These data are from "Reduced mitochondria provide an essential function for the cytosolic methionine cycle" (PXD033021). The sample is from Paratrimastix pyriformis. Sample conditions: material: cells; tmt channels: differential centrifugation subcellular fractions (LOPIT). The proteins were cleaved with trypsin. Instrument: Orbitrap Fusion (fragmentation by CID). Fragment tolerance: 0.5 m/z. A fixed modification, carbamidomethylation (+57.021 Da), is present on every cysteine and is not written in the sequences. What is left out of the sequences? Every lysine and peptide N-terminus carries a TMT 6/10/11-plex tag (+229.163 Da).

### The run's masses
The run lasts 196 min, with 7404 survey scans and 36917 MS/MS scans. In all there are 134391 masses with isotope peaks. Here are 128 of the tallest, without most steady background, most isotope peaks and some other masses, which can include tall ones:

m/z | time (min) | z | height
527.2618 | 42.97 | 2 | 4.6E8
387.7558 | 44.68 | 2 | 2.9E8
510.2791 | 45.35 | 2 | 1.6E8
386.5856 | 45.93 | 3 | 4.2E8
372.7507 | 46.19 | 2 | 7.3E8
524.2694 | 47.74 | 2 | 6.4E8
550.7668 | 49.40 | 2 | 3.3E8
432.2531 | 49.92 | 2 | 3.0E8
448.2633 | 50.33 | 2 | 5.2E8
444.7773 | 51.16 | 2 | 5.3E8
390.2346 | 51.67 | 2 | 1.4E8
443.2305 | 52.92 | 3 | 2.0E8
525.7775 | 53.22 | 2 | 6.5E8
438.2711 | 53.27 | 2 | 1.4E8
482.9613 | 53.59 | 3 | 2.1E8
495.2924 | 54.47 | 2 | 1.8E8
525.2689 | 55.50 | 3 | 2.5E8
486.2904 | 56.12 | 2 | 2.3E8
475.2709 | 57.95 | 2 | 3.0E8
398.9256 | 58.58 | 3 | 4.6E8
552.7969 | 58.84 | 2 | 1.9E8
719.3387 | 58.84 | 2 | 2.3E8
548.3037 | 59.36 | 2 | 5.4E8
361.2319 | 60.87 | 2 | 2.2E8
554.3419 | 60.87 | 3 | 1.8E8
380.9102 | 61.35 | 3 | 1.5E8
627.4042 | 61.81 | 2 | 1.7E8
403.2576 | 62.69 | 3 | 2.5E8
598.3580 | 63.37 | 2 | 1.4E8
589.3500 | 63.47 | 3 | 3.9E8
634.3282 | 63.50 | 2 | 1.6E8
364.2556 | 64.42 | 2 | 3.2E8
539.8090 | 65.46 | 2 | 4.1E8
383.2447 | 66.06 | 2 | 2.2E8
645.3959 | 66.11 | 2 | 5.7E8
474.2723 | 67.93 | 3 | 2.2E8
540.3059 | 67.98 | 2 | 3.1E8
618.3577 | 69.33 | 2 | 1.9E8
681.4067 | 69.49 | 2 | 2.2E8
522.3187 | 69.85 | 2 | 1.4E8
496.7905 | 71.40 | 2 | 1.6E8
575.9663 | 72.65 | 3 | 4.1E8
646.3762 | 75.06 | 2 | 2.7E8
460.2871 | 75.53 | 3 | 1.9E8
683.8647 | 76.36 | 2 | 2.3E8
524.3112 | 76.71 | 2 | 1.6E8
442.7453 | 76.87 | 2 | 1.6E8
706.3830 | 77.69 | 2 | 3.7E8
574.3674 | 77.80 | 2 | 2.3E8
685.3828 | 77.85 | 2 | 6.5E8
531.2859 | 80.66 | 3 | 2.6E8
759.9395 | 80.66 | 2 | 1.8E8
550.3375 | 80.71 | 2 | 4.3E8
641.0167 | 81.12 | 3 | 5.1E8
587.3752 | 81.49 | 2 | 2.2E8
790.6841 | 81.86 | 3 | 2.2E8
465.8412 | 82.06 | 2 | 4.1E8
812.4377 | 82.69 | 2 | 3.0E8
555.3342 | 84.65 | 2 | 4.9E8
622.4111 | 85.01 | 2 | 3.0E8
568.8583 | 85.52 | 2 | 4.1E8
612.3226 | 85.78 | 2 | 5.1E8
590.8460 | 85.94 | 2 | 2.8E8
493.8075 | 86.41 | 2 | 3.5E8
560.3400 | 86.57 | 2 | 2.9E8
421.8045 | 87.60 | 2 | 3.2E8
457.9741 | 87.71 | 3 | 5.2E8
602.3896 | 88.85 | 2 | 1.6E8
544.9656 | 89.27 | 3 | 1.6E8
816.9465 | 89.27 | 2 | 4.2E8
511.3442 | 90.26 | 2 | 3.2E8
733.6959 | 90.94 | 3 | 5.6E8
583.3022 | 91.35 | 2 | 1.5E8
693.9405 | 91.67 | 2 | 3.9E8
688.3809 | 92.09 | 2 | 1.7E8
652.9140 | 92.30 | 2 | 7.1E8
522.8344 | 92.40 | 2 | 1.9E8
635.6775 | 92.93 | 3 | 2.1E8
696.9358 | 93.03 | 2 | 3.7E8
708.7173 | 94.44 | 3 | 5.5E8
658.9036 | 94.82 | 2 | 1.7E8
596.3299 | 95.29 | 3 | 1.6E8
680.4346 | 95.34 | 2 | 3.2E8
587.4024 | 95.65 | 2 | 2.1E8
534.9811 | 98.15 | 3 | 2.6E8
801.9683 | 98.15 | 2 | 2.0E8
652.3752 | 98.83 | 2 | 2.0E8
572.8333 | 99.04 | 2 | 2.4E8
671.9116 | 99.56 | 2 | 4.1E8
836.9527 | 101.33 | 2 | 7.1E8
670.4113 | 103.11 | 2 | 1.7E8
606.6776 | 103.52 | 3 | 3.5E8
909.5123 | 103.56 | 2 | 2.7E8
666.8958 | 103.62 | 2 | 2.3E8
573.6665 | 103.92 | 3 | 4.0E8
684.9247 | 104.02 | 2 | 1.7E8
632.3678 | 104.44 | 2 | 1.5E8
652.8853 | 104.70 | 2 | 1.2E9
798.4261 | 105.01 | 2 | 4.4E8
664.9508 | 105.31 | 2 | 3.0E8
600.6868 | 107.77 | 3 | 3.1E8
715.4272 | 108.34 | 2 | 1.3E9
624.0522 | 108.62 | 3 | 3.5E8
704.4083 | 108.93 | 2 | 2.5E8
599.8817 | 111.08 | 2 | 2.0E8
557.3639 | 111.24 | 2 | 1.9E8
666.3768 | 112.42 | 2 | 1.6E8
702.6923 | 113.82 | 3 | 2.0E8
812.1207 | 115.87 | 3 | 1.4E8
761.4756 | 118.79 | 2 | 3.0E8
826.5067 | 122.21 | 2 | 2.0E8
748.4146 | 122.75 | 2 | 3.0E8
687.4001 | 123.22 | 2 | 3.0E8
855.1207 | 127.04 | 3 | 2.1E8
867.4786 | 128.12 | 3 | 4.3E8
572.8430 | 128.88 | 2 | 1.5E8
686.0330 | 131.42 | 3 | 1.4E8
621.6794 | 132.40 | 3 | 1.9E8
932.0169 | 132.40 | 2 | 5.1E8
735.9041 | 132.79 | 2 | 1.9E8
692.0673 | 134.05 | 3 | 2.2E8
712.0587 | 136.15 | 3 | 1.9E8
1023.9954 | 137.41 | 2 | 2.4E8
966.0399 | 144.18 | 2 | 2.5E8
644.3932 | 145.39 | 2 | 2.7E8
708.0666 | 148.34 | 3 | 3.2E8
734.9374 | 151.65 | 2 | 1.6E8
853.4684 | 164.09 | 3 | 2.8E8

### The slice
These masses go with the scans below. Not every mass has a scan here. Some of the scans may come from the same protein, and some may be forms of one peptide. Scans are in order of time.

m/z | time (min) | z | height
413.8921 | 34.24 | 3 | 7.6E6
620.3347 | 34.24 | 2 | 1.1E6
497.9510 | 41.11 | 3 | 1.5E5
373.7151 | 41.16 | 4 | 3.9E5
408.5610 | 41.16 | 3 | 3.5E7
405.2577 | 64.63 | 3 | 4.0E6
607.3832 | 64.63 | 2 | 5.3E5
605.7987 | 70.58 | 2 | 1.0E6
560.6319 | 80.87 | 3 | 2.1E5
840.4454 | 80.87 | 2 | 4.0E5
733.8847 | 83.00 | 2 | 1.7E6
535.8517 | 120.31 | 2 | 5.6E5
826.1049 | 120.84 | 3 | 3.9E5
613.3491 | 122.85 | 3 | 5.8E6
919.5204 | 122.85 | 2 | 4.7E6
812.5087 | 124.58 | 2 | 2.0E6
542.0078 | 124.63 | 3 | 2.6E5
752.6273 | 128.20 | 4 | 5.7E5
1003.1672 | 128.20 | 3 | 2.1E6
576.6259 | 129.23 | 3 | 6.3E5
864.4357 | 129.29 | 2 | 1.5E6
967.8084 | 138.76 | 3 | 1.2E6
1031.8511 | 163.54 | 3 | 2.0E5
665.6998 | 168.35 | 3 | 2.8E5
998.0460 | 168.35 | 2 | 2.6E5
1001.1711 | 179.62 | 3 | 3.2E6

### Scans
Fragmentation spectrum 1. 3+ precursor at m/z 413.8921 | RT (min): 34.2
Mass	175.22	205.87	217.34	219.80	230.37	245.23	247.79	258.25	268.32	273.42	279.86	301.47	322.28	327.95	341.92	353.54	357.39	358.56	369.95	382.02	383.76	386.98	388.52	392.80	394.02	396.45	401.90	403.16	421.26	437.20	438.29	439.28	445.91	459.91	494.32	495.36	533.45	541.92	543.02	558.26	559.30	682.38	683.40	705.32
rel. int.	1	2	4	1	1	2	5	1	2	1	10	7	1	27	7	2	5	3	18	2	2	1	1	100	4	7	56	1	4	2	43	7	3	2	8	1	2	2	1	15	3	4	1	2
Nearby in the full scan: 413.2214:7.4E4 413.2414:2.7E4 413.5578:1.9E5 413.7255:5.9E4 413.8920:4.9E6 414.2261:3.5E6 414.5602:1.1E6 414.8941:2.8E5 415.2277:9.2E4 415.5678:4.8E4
Peak assignments: {"421.26": "y3", "558.26": "y4", "279.86": "y4(2+)", "401.90": "y6(2+)", "438.29": "b2", "682.38": "b4", "341.92": "b4(2+)", "533.45": "b7(2+)", "439.28": "b2+i", "559.30": "y4+i", "683.40": "b4+i"}
ID: AHPFHVM[Oxidation]R
Confidence: secure
Source protein: 60S ribosomal protein L10 (PAPYR_5334, A0ABQ8UHV8)

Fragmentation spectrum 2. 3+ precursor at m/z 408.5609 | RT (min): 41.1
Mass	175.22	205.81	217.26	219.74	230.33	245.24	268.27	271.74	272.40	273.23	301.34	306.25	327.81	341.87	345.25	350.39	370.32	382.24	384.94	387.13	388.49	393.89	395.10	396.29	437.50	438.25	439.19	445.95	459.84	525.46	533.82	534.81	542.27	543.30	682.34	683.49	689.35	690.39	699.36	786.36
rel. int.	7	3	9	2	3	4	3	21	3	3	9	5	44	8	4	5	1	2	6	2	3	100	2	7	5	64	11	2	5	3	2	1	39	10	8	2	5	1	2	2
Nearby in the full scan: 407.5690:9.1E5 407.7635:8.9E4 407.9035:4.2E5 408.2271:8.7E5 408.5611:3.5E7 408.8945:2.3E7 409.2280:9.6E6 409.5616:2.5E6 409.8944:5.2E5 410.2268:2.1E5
Relative to scan 1, this peptide measures about 15.99 Da lighter. The peaks in common include that scan's b2, b4 and b4(2+). Shifted by that mass, divided by the ion's charge: that scan's b7(2+) to 525.46, y4 to 542.27, y4(2+) to 271.74, y6(2+) to 393.89.
Peak assignments: {"175.22": "y1", "306.25": "y2", "542.27": "y4", "271.74": "y4(2+)", "689.35": "y5", "345.25": "y5(2+)", "786.36": "y6", "393.89": "y6(2+)", "301.34": "b1", "438.25": "b2", "268.27": "b3(2+)", "682.34": "b4", "341.87": "b4(2+)", "459.84": "b6(2+)", "525.46": "b7(2+)", "387.13": "y3-H2O", "439.19": "b2+i", "543.30": "y4+i", "683.49": "b4+i", "690.39": "y5+i"}
ID: AHPFHVMR
Confidence: secure
Source protein: 60S ribosomal protein L10 (PAPYR_5334, A0ABQ8UHV8)

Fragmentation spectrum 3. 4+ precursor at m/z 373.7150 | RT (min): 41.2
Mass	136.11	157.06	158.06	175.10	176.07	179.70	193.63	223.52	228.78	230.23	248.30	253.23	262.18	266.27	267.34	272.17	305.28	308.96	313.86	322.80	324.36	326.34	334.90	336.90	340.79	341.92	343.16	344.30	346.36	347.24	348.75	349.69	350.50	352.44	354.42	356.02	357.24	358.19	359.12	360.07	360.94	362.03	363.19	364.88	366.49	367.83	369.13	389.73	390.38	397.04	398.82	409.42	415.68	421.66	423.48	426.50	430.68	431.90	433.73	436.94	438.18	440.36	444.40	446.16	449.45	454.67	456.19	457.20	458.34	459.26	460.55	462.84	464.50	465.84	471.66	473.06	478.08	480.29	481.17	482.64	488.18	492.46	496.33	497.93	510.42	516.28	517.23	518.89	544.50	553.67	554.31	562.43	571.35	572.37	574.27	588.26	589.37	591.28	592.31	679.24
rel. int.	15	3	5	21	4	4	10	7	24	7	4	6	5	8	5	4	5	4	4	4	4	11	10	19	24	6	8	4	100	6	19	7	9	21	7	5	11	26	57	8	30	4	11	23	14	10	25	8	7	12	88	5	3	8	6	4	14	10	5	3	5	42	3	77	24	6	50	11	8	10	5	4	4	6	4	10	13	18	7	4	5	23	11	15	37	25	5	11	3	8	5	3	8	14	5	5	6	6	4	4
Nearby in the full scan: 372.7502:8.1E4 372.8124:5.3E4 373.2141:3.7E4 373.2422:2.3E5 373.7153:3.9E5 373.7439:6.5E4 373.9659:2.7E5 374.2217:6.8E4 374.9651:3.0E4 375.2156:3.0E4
Peak assignments: {"175.10": "y1", "262.18": "y2", "359.12": "y3", "456.19": "y4", "228.78": "y4(2+)", "350.50": "y6(2+)", "398.82": "y7(2+)", "480.29": "y8(2+)", "193.63": "b1(2+)", "348.75": "b3(2+)", "518.89": "b6(2+)", "346.36": "b6(3+)", "516.28": "b2-NH3", "358.19": "a1", "440.36": "b9(3+) or b5(2+)", "136.11": "Imm-Y", "360.07": "y3+i", "457.20": "y4+i", "517.23": "b2-NH3+i"}
ID: RFYPSRPPSR
Confidence: secure
Source protein: PH domain-containing protein (PAPYR_4931, A0ABQ8UIS6)

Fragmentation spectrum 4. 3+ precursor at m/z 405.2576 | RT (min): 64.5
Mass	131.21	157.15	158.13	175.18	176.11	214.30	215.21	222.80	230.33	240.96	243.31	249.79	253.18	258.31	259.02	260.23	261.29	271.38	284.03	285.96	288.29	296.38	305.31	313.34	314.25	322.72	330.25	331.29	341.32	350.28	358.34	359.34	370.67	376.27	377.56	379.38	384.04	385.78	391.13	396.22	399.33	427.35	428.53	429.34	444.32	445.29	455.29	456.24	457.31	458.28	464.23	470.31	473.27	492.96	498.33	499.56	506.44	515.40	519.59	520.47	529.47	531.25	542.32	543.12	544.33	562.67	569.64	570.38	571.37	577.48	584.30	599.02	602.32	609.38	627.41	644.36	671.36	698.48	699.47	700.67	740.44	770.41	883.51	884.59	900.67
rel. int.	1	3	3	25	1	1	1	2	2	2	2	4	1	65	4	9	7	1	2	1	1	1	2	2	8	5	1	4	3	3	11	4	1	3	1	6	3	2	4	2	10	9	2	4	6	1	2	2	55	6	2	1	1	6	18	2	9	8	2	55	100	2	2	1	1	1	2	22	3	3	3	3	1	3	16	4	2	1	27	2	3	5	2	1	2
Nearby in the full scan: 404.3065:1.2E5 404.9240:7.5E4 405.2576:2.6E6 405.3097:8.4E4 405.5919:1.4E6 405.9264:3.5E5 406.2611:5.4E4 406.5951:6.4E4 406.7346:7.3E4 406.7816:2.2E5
Peak assignments: {"175.18": "y1", "331.29": "y2", "444.32": "y3", "515.40": "y4", "258.31": "y4(2+)", "644.36": "y5", "322.72": "y5(2+)", "379.38": "y6(2+)", "464.23": "y8(2+)", "358.34": "b2", "457.31": "b3", "570.38": "b4", "699.47": "b5", "350.28": "b5(2+)", "770.41": "b6", "385.78": "b6(2+)", "883.51": "b7", "520.47": "b8(2+)", "157.15": "y1-H2O", "427.35": "y3-NH3", "498.33": "y4-NH3", "627.41": "y5-NH3", "740.44": "y6-NH3", "429.34": "a3", "399.33": "p-H2O(3+)", "428.53": "y3-NH3+i", "445.29": "y3+i", "458.28": "b3+i", "571.37": "b4+i", "700.67": "b5+i", "884.59": "b7+i"}
ID: GAVIEALRR
Confidence: secure
Source protein: 60S ribosomal protein L10 (PAPYR_5334, A0ABQ8UHV8)

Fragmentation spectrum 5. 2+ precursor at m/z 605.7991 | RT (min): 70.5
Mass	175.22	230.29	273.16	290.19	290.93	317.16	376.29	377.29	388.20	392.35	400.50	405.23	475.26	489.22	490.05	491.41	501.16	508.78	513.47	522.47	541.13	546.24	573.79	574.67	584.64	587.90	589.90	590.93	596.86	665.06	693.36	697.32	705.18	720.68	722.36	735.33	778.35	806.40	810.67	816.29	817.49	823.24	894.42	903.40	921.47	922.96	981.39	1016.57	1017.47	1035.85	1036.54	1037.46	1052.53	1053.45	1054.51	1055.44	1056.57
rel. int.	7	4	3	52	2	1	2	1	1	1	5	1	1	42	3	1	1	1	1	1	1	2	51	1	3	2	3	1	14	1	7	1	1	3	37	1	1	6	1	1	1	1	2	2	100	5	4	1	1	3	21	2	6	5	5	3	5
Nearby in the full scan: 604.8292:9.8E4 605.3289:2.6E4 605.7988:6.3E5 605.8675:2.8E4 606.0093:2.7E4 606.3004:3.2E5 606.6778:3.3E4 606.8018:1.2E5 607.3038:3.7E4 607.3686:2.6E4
Peak assignments: {"175.22": "y1", "290.19": "y2", "405.23": "y3", "722.36": "y6", "489.22": "b3", "546.24": "b4", "693.36": "b5", "806.40": "b6", "921.47": "b7", "1036.54": "b8", "273.16": "y2-NH3", "903.40": "b7-H2O", "596.86": "p-H2O(2+)", "490.05": "b3+i", "1037.46": "b8+i"}
ID: SGDGFLDDR
Confidence: secure
Source protein: N-acetylglucosamine-1-phosphotransferase subunits alpha/beta (PAPYR_7031, A0ABQ8UGE0)

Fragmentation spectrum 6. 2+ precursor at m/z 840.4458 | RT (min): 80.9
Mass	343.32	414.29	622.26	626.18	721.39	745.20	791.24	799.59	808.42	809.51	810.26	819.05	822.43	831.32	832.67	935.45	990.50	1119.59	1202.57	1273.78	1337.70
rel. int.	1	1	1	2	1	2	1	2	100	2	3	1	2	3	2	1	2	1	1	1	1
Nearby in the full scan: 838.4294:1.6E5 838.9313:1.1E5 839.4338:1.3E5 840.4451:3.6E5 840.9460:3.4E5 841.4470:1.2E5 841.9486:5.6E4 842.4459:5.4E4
Peak assignments: {"990.50": "y10", "414.29": "b2", "935.45": "b7"}
ID: LAM[Oxidation]ESASPISVSSR
Confidence: probable
Source protein: PH domain-containing protein (PAPYR_4931, A0ABQ8UIS6)

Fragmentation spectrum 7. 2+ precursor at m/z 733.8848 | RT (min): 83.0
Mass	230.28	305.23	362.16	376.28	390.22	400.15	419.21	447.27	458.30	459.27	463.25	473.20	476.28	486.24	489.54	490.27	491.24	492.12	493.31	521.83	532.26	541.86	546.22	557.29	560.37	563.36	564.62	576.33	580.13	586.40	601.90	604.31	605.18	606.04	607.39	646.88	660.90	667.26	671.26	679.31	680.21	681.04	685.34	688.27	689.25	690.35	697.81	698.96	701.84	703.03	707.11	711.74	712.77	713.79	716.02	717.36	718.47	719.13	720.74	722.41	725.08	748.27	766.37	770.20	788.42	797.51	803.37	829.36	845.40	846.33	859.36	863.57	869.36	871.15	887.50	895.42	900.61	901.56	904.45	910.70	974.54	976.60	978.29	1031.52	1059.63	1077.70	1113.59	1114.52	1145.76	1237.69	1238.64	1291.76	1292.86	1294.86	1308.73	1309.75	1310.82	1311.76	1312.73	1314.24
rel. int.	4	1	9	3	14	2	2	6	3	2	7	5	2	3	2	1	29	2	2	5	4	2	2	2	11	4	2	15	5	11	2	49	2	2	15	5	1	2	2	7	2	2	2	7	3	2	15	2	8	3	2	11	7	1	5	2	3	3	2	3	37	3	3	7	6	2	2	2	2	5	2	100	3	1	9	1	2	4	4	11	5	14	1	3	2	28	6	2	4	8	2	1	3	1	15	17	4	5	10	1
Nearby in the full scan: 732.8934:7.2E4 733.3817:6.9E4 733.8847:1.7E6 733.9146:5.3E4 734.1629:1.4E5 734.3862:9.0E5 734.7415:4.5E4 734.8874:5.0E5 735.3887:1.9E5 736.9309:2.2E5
Peak assignments: {"679.31": "y6", "766.37": "y7", "863.57": "y8", "976.60": "y9", "1077.70": "y10", "390.22": "b1", "491.24": "b2", "604.31": "b3", "788.42": "b5", "887.50": "b6", "974.54": "b7", "1031.52": "b8", "1145.76": "b9", "1292.86": "b10", "419.21": "y3-NH3", "563.36": "y5-NH3", "845.40": "y8-H2O", "1059.63": "y10-H2O", "473.20": "b2-H2O", "586.40": "b3-H2O", "869.36": "b6-H2O", "362.16": "a1", "463.25": "a2", "576.33": "a3", "725.08": "p-H2O(2+)", "492.12": "b2+i", "605.18": "b3+i", "680.21": "y6+i"}
ID: CTIPSVSGNFR
Confidence: secure
Source protein: Uncharacterized protein (PAPYR_8391, A0ABQ8UEX9)

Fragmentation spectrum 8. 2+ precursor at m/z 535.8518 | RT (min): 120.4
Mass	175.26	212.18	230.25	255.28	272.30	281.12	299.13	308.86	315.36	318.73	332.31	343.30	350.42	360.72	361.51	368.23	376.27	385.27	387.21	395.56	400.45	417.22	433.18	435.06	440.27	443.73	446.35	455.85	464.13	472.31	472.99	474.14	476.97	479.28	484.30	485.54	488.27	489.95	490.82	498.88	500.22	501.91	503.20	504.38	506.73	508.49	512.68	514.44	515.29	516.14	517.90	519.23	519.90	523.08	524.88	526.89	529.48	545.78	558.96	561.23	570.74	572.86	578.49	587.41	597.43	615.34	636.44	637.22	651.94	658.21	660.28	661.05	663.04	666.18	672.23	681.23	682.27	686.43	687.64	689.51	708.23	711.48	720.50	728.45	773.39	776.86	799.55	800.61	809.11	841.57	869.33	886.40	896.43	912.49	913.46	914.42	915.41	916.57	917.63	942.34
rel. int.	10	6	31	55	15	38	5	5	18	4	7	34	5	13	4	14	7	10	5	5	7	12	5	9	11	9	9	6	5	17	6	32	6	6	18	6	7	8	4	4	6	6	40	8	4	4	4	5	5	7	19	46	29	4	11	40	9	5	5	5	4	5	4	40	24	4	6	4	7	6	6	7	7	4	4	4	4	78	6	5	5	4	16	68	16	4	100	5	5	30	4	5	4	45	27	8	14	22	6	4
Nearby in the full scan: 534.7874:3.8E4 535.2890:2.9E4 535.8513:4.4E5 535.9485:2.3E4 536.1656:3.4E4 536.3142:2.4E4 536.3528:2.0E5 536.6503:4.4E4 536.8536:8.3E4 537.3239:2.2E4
Peak assignments: {"175.26": "y1", "272.30": "y2", "385.27": "y3", "484.30": "y4", "597.43": "y5", "728.45": "y6", "343.30": "b1", "587.41": "b3", "686.43": "b4", "799.55": "b5", "368.23": "y3-NH3", "711.48": "y6-NH3", "315.36": "a1", "446.35": "a2", "526.89": "p-H2O(2+)", "800.61": "b5+i"}
ID: LMLVLPR
Confidence: secure
Source protein: N-acetylglucosamine-1-phosphotransferase subunits alpha/beta (PAPYR_7031, A0ABQ8UGE0)

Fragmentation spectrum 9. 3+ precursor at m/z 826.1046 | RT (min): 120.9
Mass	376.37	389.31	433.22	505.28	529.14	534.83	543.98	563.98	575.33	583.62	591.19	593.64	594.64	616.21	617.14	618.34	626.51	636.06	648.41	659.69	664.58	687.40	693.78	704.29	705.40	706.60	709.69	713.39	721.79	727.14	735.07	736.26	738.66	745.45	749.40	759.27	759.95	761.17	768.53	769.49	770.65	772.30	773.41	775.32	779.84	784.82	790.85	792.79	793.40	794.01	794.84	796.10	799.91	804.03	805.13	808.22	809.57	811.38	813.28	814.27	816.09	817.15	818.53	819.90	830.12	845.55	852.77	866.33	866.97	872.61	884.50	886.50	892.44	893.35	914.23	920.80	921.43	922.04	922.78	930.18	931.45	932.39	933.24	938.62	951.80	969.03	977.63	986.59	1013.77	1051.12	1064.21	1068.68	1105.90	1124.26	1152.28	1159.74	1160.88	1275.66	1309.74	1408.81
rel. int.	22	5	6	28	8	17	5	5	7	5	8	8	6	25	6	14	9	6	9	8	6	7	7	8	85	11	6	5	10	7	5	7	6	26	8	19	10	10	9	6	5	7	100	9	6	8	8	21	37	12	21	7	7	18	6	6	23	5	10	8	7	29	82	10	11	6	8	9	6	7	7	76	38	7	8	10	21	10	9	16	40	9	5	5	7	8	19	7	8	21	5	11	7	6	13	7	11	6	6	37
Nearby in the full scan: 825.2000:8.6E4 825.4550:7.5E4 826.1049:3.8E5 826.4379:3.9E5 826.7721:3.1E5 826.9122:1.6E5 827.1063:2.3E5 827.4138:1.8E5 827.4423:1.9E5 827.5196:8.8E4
Peak assignments: {"376.37": "y1", "505.28": "y2", "618.34": "y3", "705.40": "y4", "818.53": "y5", "1068.68": "y7", "534.83": "y7(2+)", "664.58": "y9(2+)", "793.40": "y11(2+)", "866.33": "y12(2+)", "616.21": "b4", "745.45": "b5", "892.44": "b6", "1408.81": "b10", "773.41": "b11(2+)", "830.12": "b12(2+)", "886.50": "b13(2+)", "930.18": "b14(2+)", "986.59": "b15(2+)", "1051.12": "b16(2+)", "687.40": "y4-H2O", "977.63": "b15-H2O(2+)", "931.45": "y6 or y13(2+)", "617.14": "b4+i", "893.35": "b6+i"}
ID: ATVDEFPCCVHLISLEK
Confidence: secure
Source protein: 60S ribosomal protein L10 (PAPYR_5334, A0ABQ8UHV8)

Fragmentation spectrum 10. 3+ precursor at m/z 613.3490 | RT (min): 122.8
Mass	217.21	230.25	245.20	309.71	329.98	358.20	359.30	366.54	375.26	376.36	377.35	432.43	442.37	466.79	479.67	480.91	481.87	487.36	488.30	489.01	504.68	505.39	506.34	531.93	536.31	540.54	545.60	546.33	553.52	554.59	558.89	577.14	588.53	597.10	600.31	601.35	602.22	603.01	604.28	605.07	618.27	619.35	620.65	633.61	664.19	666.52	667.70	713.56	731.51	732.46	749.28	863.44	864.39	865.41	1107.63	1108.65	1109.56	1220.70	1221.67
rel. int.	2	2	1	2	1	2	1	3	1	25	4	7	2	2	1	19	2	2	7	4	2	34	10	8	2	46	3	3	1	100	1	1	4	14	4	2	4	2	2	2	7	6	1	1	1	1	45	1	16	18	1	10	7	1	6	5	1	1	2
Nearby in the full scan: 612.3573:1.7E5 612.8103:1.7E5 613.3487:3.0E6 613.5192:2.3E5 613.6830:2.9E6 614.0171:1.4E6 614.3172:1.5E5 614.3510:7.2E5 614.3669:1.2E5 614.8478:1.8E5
Peak assignments: {"376.36": "y1", "505.39": "y2", "618.27": "y3", "309.71": "y3(2+)", "731.51": "y4", "366.54": "y4(2+)", "442.37": "b2", "863.44": "b5", "432.43": "b5(2+)", "480.91": "b6(2+)", "1107.63": "b7", "554.59": "b7(2+)", "667.70": "b9(2+)", "600.31": "y3-H2O", "377.35": "y1+i", "506.34": "y2+i", "601.35": "y3-H2O+i", "864.39": "b5+i", "1108.65": "b7+i"}
ID: IVCM[Oxidation]NPFIIEK
Confidence: secure
Source protein: 60S ribosomal protein L10 (PAPYR_5334, A0ABQ8UHV8)

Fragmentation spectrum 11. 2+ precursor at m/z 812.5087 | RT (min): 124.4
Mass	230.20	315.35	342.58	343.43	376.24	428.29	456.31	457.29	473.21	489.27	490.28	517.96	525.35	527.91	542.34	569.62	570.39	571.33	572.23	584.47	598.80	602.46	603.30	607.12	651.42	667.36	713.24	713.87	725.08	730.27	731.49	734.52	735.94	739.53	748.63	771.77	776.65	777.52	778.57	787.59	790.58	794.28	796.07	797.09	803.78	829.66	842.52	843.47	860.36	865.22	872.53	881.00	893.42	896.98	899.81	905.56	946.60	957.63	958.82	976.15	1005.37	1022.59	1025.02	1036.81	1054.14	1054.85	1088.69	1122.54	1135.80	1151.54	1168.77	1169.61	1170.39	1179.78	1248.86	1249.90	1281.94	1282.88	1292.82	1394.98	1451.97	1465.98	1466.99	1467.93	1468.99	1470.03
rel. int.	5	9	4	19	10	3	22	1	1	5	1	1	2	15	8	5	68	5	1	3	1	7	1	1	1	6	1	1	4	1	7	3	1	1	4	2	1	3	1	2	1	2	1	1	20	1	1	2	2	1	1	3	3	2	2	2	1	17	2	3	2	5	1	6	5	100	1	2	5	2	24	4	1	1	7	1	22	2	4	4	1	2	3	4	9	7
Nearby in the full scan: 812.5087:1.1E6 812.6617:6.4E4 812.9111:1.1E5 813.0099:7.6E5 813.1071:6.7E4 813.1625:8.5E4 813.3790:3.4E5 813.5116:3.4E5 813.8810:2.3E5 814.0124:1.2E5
Peak assignments: {"376.24": "y1", "489.27": "y2", "602.46": "y3", "731.49": "y4", "860.36": "y5", "957.63": "y6", "1054.85": "y7", "527.91": "y7(2+)", "1168.77": "y8", "1281.94": "y9", "343.43": "b1", "456.31": "b2", "570.39": "b3", "667.36": "b4", "893.42": "b6", "1022.59": "b7", "1135.80": "b8", "1248.86": "b9", "584.47": "y3-H2O", "843.47": "y5-NH3", "1036.81": "y7-H2O", "1151.54": "y8-NH3", "315.35": "a1", "428.29": "a2", "542.34": "a3", "803.78": "p-H2O(2+)", "457.29": "b2+i", "490.28": "y2+i", "571.33": "b3+i", "603.30": "y3+i", "958.82": "y6+i", "1169.61": "y8+i", "1249.90": "b9+i", "1282.88": "y9+i"}
ID: ILNPPEELLK
Confidence: secure
Source protein: Splicing factor 3A subunit 1 (PAPYR_782, A0ABQ8UUG1)

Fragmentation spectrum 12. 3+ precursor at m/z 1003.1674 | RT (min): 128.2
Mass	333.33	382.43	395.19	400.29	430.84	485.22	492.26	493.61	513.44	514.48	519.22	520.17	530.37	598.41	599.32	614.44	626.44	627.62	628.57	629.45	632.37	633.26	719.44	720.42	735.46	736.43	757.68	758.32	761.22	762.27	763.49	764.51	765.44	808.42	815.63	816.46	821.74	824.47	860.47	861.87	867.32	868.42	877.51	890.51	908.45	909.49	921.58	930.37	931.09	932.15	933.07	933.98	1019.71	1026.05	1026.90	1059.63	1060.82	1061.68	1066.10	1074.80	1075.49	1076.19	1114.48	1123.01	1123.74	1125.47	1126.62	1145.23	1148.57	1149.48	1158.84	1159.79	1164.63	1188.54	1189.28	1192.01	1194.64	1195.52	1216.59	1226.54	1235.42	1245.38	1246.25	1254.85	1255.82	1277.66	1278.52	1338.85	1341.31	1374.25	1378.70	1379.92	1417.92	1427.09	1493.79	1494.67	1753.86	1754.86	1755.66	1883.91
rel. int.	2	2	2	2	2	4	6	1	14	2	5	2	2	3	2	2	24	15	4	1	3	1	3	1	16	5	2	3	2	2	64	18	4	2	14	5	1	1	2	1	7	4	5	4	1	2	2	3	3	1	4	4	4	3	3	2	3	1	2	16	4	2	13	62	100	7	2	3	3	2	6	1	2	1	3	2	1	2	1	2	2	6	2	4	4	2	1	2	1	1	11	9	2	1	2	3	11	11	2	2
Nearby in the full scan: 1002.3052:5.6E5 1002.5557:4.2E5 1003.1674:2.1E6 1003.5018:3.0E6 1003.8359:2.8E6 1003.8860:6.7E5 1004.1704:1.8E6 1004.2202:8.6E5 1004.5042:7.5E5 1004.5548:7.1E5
Peak assignments: {"333.33": "y3", "519.22": "y4", "632.37": "y5", "890.51": "y7", "1148.57": "y9", "1277.66": "y10", "1378.70": "y11", "1493.79": "y12", "1753.86": "y14", "877.51": "y14(2+)", "1026.05": "y17(2+)", "1074.80": "y18(2+)", "1123.01": "y19(2+)", "513.44": "b3", "626.44": "b4", "763.49": "b5", "860.47": "b6", "430.84": "b6(2+)", "1254.85": "b10", "815.63": "b13(2+)", "1059.63": "b17(2+)", "1245.38": "b20(2+)", "614.44": "y5-H2O", "598.41": "a4", "735.46": "a5", "1114.48": "y19-NH3(2+) or y19-H2O(2+)", "514.48": "b3+i", "520.17": "y4+i", "633.26": "y5+i", "764.51": "b5+i", "1149.48": "y9+i", "1278.52": "y10+i", "1494.67": "y12+i", "1754.86": "y14+i"}
ID: LGLLHPPPAEPYDTEEEEELWASR
Confidence: secure
Source protein: PH domain-containing protein (PAPYR_4931, A0ABQ8UIS6)

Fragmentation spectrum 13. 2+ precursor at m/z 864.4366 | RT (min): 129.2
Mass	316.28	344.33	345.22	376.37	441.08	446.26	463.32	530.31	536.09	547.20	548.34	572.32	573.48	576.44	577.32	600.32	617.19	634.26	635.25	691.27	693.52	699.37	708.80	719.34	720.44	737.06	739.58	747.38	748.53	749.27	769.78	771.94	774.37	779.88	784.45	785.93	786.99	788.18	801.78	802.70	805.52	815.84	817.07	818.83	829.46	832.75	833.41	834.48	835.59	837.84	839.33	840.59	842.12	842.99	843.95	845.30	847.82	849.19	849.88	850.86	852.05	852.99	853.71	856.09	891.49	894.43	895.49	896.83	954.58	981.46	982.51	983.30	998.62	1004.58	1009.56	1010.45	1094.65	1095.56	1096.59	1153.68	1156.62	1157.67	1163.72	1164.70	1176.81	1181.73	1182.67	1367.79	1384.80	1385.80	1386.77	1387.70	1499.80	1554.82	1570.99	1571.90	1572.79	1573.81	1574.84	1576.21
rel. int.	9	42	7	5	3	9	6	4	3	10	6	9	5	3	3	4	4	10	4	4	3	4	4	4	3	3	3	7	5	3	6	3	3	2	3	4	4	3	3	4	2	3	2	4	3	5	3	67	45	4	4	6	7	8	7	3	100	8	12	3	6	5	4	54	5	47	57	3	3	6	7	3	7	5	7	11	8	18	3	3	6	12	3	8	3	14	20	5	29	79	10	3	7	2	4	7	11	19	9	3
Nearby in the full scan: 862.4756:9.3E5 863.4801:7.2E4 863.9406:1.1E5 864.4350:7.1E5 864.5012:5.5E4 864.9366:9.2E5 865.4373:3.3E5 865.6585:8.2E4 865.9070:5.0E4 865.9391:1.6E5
Peak assignments: {"547.20": "y5", "634.26": "y6", "747.38": "y7", "894.43": "y8", "1009.56": "y9", "1156.62": "y10", "1384.80": "y12", "344.33": "b1", "572.32": "b3", "719.34": "b4", "834.48": "b5", "981.46": "b6", "1094.65": "b7", "1181.73": "b8", "530.31": "y5-NH3", "1163.72": "b8-H2O", "1164.70": "b8-NH3", "316.28": "a1", "635.25": "y6+i", "835.59": "b5+i"}
ID: NPMFDFLSPSSTR
Confidence: secure
Source protein: Splicing factor 3A subunit 1 (PAPYR_782, A0ABQ8UUG1)

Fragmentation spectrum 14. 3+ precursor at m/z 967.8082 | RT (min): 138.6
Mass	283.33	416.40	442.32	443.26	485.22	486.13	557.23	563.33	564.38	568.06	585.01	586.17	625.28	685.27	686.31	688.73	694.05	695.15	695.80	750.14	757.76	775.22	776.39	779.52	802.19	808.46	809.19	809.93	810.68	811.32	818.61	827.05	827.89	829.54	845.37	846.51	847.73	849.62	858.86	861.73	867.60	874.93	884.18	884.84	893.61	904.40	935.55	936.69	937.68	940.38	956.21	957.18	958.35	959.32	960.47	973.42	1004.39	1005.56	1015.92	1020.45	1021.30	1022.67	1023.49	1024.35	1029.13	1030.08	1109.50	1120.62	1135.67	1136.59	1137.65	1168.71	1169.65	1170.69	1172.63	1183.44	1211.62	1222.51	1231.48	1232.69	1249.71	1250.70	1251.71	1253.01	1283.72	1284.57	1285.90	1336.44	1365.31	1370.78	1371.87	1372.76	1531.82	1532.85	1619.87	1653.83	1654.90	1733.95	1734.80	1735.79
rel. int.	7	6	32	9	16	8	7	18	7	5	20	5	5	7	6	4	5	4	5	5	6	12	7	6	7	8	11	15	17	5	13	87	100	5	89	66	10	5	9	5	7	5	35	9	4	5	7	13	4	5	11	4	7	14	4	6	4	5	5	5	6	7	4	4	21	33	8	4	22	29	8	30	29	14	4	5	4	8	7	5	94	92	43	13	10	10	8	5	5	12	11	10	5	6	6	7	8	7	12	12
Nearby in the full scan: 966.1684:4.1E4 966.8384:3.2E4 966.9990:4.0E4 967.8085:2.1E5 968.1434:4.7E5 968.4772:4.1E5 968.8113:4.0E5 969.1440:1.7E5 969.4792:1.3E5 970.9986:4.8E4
Peak assignments: {"442.32": "y4", "845.37": "y7", "1168.71": "y10", "585.01": "y10(2+)", "1283.72": "y11", "1370.78": "y12", "750.14": "y13(2+)", "827.05": "y15(2+)", "884.18": "y16(2+)", "416.40": "b2", "563.33": "b3", "935.55": "b6", "1022.67": "b7", "1135.67": "b8", "1249.71": "b9", "1531.82": "b12", "809.93": "b13(2+)", "1733.95": "b14", "867.60": "b14(2+)", "1029.13": "b17(2+)", "443.26": "y4+i", "564.38": "b3+i", "1023.49": "b7+i", "1250.70": "b9+i", "1284.57": "y11+i", "1371.87": "y12+i", "1532.85": "b12+i"}
ID: VSFPDCSLNPGQSDPLICQDPLGR
Confidence: secure
Source protein: Uncharacterized protein (PAPYR_8391, A0ABQ8UEX9)

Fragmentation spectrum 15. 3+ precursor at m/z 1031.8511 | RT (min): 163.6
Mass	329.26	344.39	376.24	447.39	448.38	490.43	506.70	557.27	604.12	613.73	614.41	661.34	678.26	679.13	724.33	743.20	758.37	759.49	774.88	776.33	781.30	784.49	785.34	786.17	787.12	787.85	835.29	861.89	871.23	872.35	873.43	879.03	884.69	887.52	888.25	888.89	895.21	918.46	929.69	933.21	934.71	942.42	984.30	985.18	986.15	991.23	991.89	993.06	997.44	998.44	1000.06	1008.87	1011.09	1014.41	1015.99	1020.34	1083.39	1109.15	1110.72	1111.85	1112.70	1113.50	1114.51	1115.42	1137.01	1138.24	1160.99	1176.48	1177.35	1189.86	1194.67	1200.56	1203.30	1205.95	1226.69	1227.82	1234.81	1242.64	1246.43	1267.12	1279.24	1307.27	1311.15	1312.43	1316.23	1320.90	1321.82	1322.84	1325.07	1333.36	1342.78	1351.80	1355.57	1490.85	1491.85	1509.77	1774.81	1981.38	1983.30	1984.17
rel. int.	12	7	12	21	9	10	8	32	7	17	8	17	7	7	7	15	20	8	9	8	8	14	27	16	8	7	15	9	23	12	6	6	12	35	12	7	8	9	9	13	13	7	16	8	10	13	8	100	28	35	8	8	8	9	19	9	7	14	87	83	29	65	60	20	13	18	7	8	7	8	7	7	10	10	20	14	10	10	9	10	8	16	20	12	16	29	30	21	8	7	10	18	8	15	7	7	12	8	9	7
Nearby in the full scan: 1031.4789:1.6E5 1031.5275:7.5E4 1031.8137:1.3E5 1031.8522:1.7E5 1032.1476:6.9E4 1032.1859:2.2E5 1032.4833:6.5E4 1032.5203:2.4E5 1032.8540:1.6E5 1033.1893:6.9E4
Peak assignments: {"329.26": "y3", "929.69": "y9", "1113.50": "y11", "557.27": "y11(2+)", "1226.69": "y12", "1355.57": "y13", "678.26": "y13(2+)", "887.52": "y17(2+)", "344.39": "b1", "997.44": "b6", "1110.72": "b7", "1320.90": "b9", "934.71": "b14(2+)", "991.23": "b15(2+)", "1083.39": "b17(2+)", "1176.48": "b19(2+)", "998.44": "y10-H2O", "1189.86": "b8-H2O", "743.20": "y7 or y14-H2O(2+)", "1227.82": "y12+i", "1321.82": "b9+i"}
ID: NFYETLLPLPSSFELPSGEGNQDGPR
Confidence: secure
Source protein: N-acetylglucosamine-1-phosphotransferase subunits alpha/beta (PAPYR_7031, A0ABQ8UGE0)

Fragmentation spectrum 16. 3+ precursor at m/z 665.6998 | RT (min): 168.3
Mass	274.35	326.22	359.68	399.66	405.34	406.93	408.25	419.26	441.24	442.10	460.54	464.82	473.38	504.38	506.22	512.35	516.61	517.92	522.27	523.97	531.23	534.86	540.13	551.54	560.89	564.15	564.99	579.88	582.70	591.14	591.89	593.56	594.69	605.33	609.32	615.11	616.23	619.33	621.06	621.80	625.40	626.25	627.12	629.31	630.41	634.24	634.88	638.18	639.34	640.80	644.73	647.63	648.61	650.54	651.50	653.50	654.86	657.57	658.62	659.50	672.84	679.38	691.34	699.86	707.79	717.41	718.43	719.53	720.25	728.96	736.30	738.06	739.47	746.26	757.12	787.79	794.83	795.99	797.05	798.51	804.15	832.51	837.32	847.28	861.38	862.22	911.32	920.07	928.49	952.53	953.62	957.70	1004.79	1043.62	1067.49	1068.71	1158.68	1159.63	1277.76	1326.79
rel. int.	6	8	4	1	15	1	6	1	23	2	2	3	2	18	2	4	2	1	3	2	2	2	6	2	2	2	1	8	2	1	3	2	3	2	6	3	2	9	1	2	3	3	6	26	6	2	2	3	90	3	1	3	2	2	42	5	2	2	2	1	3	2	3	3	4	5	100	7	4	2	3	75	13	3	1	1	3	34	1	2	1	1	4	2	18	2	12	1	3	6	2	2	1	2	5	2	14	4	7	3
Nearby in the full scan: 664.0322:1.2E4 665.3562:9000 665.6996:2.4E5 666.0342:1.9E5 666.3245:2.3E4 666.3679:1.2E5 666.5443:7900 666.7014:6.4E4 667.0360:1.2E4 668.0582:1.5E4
Peak assignments: {"274.35": "y2", "405.34": "y3", "504.38": "y4", "651.50": "y5", "952.53": "y8", "1067.49": "y9", "1277.76": "y11", "639.34": "y11(2+)", "619.33": "b3", "718.43": "b4", "928.49": "b6", "1158.68": "b8", "579.88": "b8(2+)", "629.31": "b9(2+)", "795.99": "b12(2+)", "861.38": "b13(2+)", "911.32": "b14(2+)", "1326.79": "b10-H2O", "719.53": "b4+i", "953.62": "y8+i", "1159.63": "b8+i"}
ID: FEIVPLDDVSFVMVR
Confidence: secure
Source protein: N-acetylglucosamine-1-phosphotransferase subunits alpha/beta (PAPYR_7031, A0ABQ8UGE0)

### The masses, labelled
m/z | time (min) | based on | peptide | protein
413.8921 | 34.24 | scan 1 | AHPFHVM[Oxidation]R | 60S ribosomal protein L10 (A0ABQ8UHV8)
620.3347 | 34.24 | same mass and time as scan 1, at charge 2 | AHPFHVM[Oxidation]R | 60S ribosomal protein L10 (A0ABQ8UHV8)
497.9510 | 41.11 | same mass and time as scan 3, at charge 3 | RFYPSRPPSR | PH domain-containing protein (A0ABQ8UIS6)
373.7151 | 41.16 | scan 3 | RFYPSRPPSR | PH domain-containing protein (A0ABQ8UIS6)
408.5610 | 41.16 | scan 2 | AHPFHVMR | 60S ribosomal protein L10 (A0ABQ8UHV8)
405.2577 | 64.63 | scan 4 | GAVIEALRR | 60S ribosomal protein L10 (A0ABQ8UHV8)
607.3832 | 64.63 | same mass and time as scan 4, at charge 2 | GAVIEALRR | 60S ribosomal protein L10 (A0ABQ8UHV8)
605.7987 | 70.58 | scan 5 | SGDGFLDDR | N-acetylglucosamine-1-phosphotransferase subunits alpha/beta (A0ABQ8UGE0)
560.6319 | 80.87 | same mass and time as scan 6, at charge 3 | LAM[Oxidation]ESASPISVSSR | PH domain-containing protein (A0ABQ8UIS6)
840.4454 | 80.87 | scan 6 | LAM[Oxidation]ESASPISVSSR | PH domain-containing protein (A0ABQ8UIS6)
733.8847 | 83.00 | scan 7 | CTIPSVSGNFR | Uncharacterized protein (A0ABQ8UEX9)
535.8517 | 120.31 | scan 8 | LMLVLPR | N-acetylglucosamine-1-phosphotransferase subunits alpha/beta (A0ABQ8UGE0)
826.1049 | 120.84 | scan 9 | ATVDEFPCCVHLISLEK | 60S ribosomal protein L10 (A0ABQ8UHV8)
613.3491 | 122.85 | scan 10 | IVCM[Oxidation]NPFIIEK | 60S ribosomal protein L10 (A0ABQ8UHV8)
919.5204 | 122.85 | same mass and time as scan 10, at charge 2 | IVCM[Oxidation]NPFIIEK | 60S ribosomal protein L10 (A0ABQ8UHV8)
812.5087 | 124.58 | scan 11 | ILNPPEELLK | Splicing factor 3A subunit 1 (A0ABQ8UUG1)
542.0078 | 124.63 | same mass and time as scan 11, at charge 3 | ILNPPEELLK | Splicing factor 3A subunit 1 (A0ABQ8UUG1)
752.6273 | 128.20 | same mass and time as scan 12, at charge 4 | LGLLHPPPAEPYDTEEEEELWASR | PH domain-containing protein (A0ABQ8UIS6)
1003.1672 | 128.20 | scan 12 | LGLLHPPPAEPYDTEEEEELWASR | PH domain-containing protein (A0ABQ8UIS6)
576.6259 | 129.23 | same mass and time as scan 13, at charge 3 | NPMFDFLSPSSTR | Splicing factor 3A subunit 1 (A0ABQ8UUG1)
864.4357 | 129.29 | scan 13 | NPMFDFLSPSSTR | Splicing factor 3A subunit 1 (A0ABQ8UUG1)
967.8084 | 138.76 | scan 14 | VSFPDCSLNPGQSDPLICQDPLGR | Uncharacterized protein (A0ABQ8UEX9)
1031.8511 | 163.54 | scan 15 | NFYETLLPLPSSFELPSGEGNQDGPR | N-acetylglucosamine-1-phosphotransferase subunits alpha/beta (A0ABQ8UGE0)
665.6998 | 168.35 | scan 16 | FEIVPLDDVSFVMVR | N-acetylglucosamine-1-phosphotransferase subunits alpha/beta (A0ABQ8UGE0)
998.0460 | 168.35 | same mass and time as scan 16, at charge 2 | FEIVPLDDVSFVMVR | N-acetylglucosamine-1-phosphotransferase subunits alpha/beta (A0ABQ8UGE0)
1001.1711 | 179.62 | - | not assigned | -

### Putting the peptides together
- Scans 1, 2, 4, 9 and 10: 4 peptides of 60S ribosomal protein L10 (PAPYR_5334, A0ABQ8UHV8). These scans cover residues 41-57, 91-98, 146-154 and 199-209 of its 218 residues.
- Scans 3, 6 and 12: 3 peptides of PH domain-containing protein (PAPYR_4931, A0ABQ8UIS6). These scans cover residues 270-283 and 450-483 of its 525 residues.
- Scans 5, 8, 15 and 16: 4 peptides of N-acetylglucosamine-1-phosphotransferase subunits alpha/beta (PAPYR_7031, A0ABQ8UGE0). These scans cover residues 485-491, 837-845, 959-973 and 1015-1040 of its 1119 residues.
- Scans 7 and 14: 2 peptides of Uncharacterized protein (PAPYR_8391, A0ABQ8UEX9). These scans cover residues 701-724 and 1000-1010 of its 1061 residues.
- Scans 11 and 13: 2 peptides of Splicing factor 3A subunit 1 (PAPYR_782, A0ABQ8UUG1). These scans cover residues 161-173 and 187-196 of its 537 residues.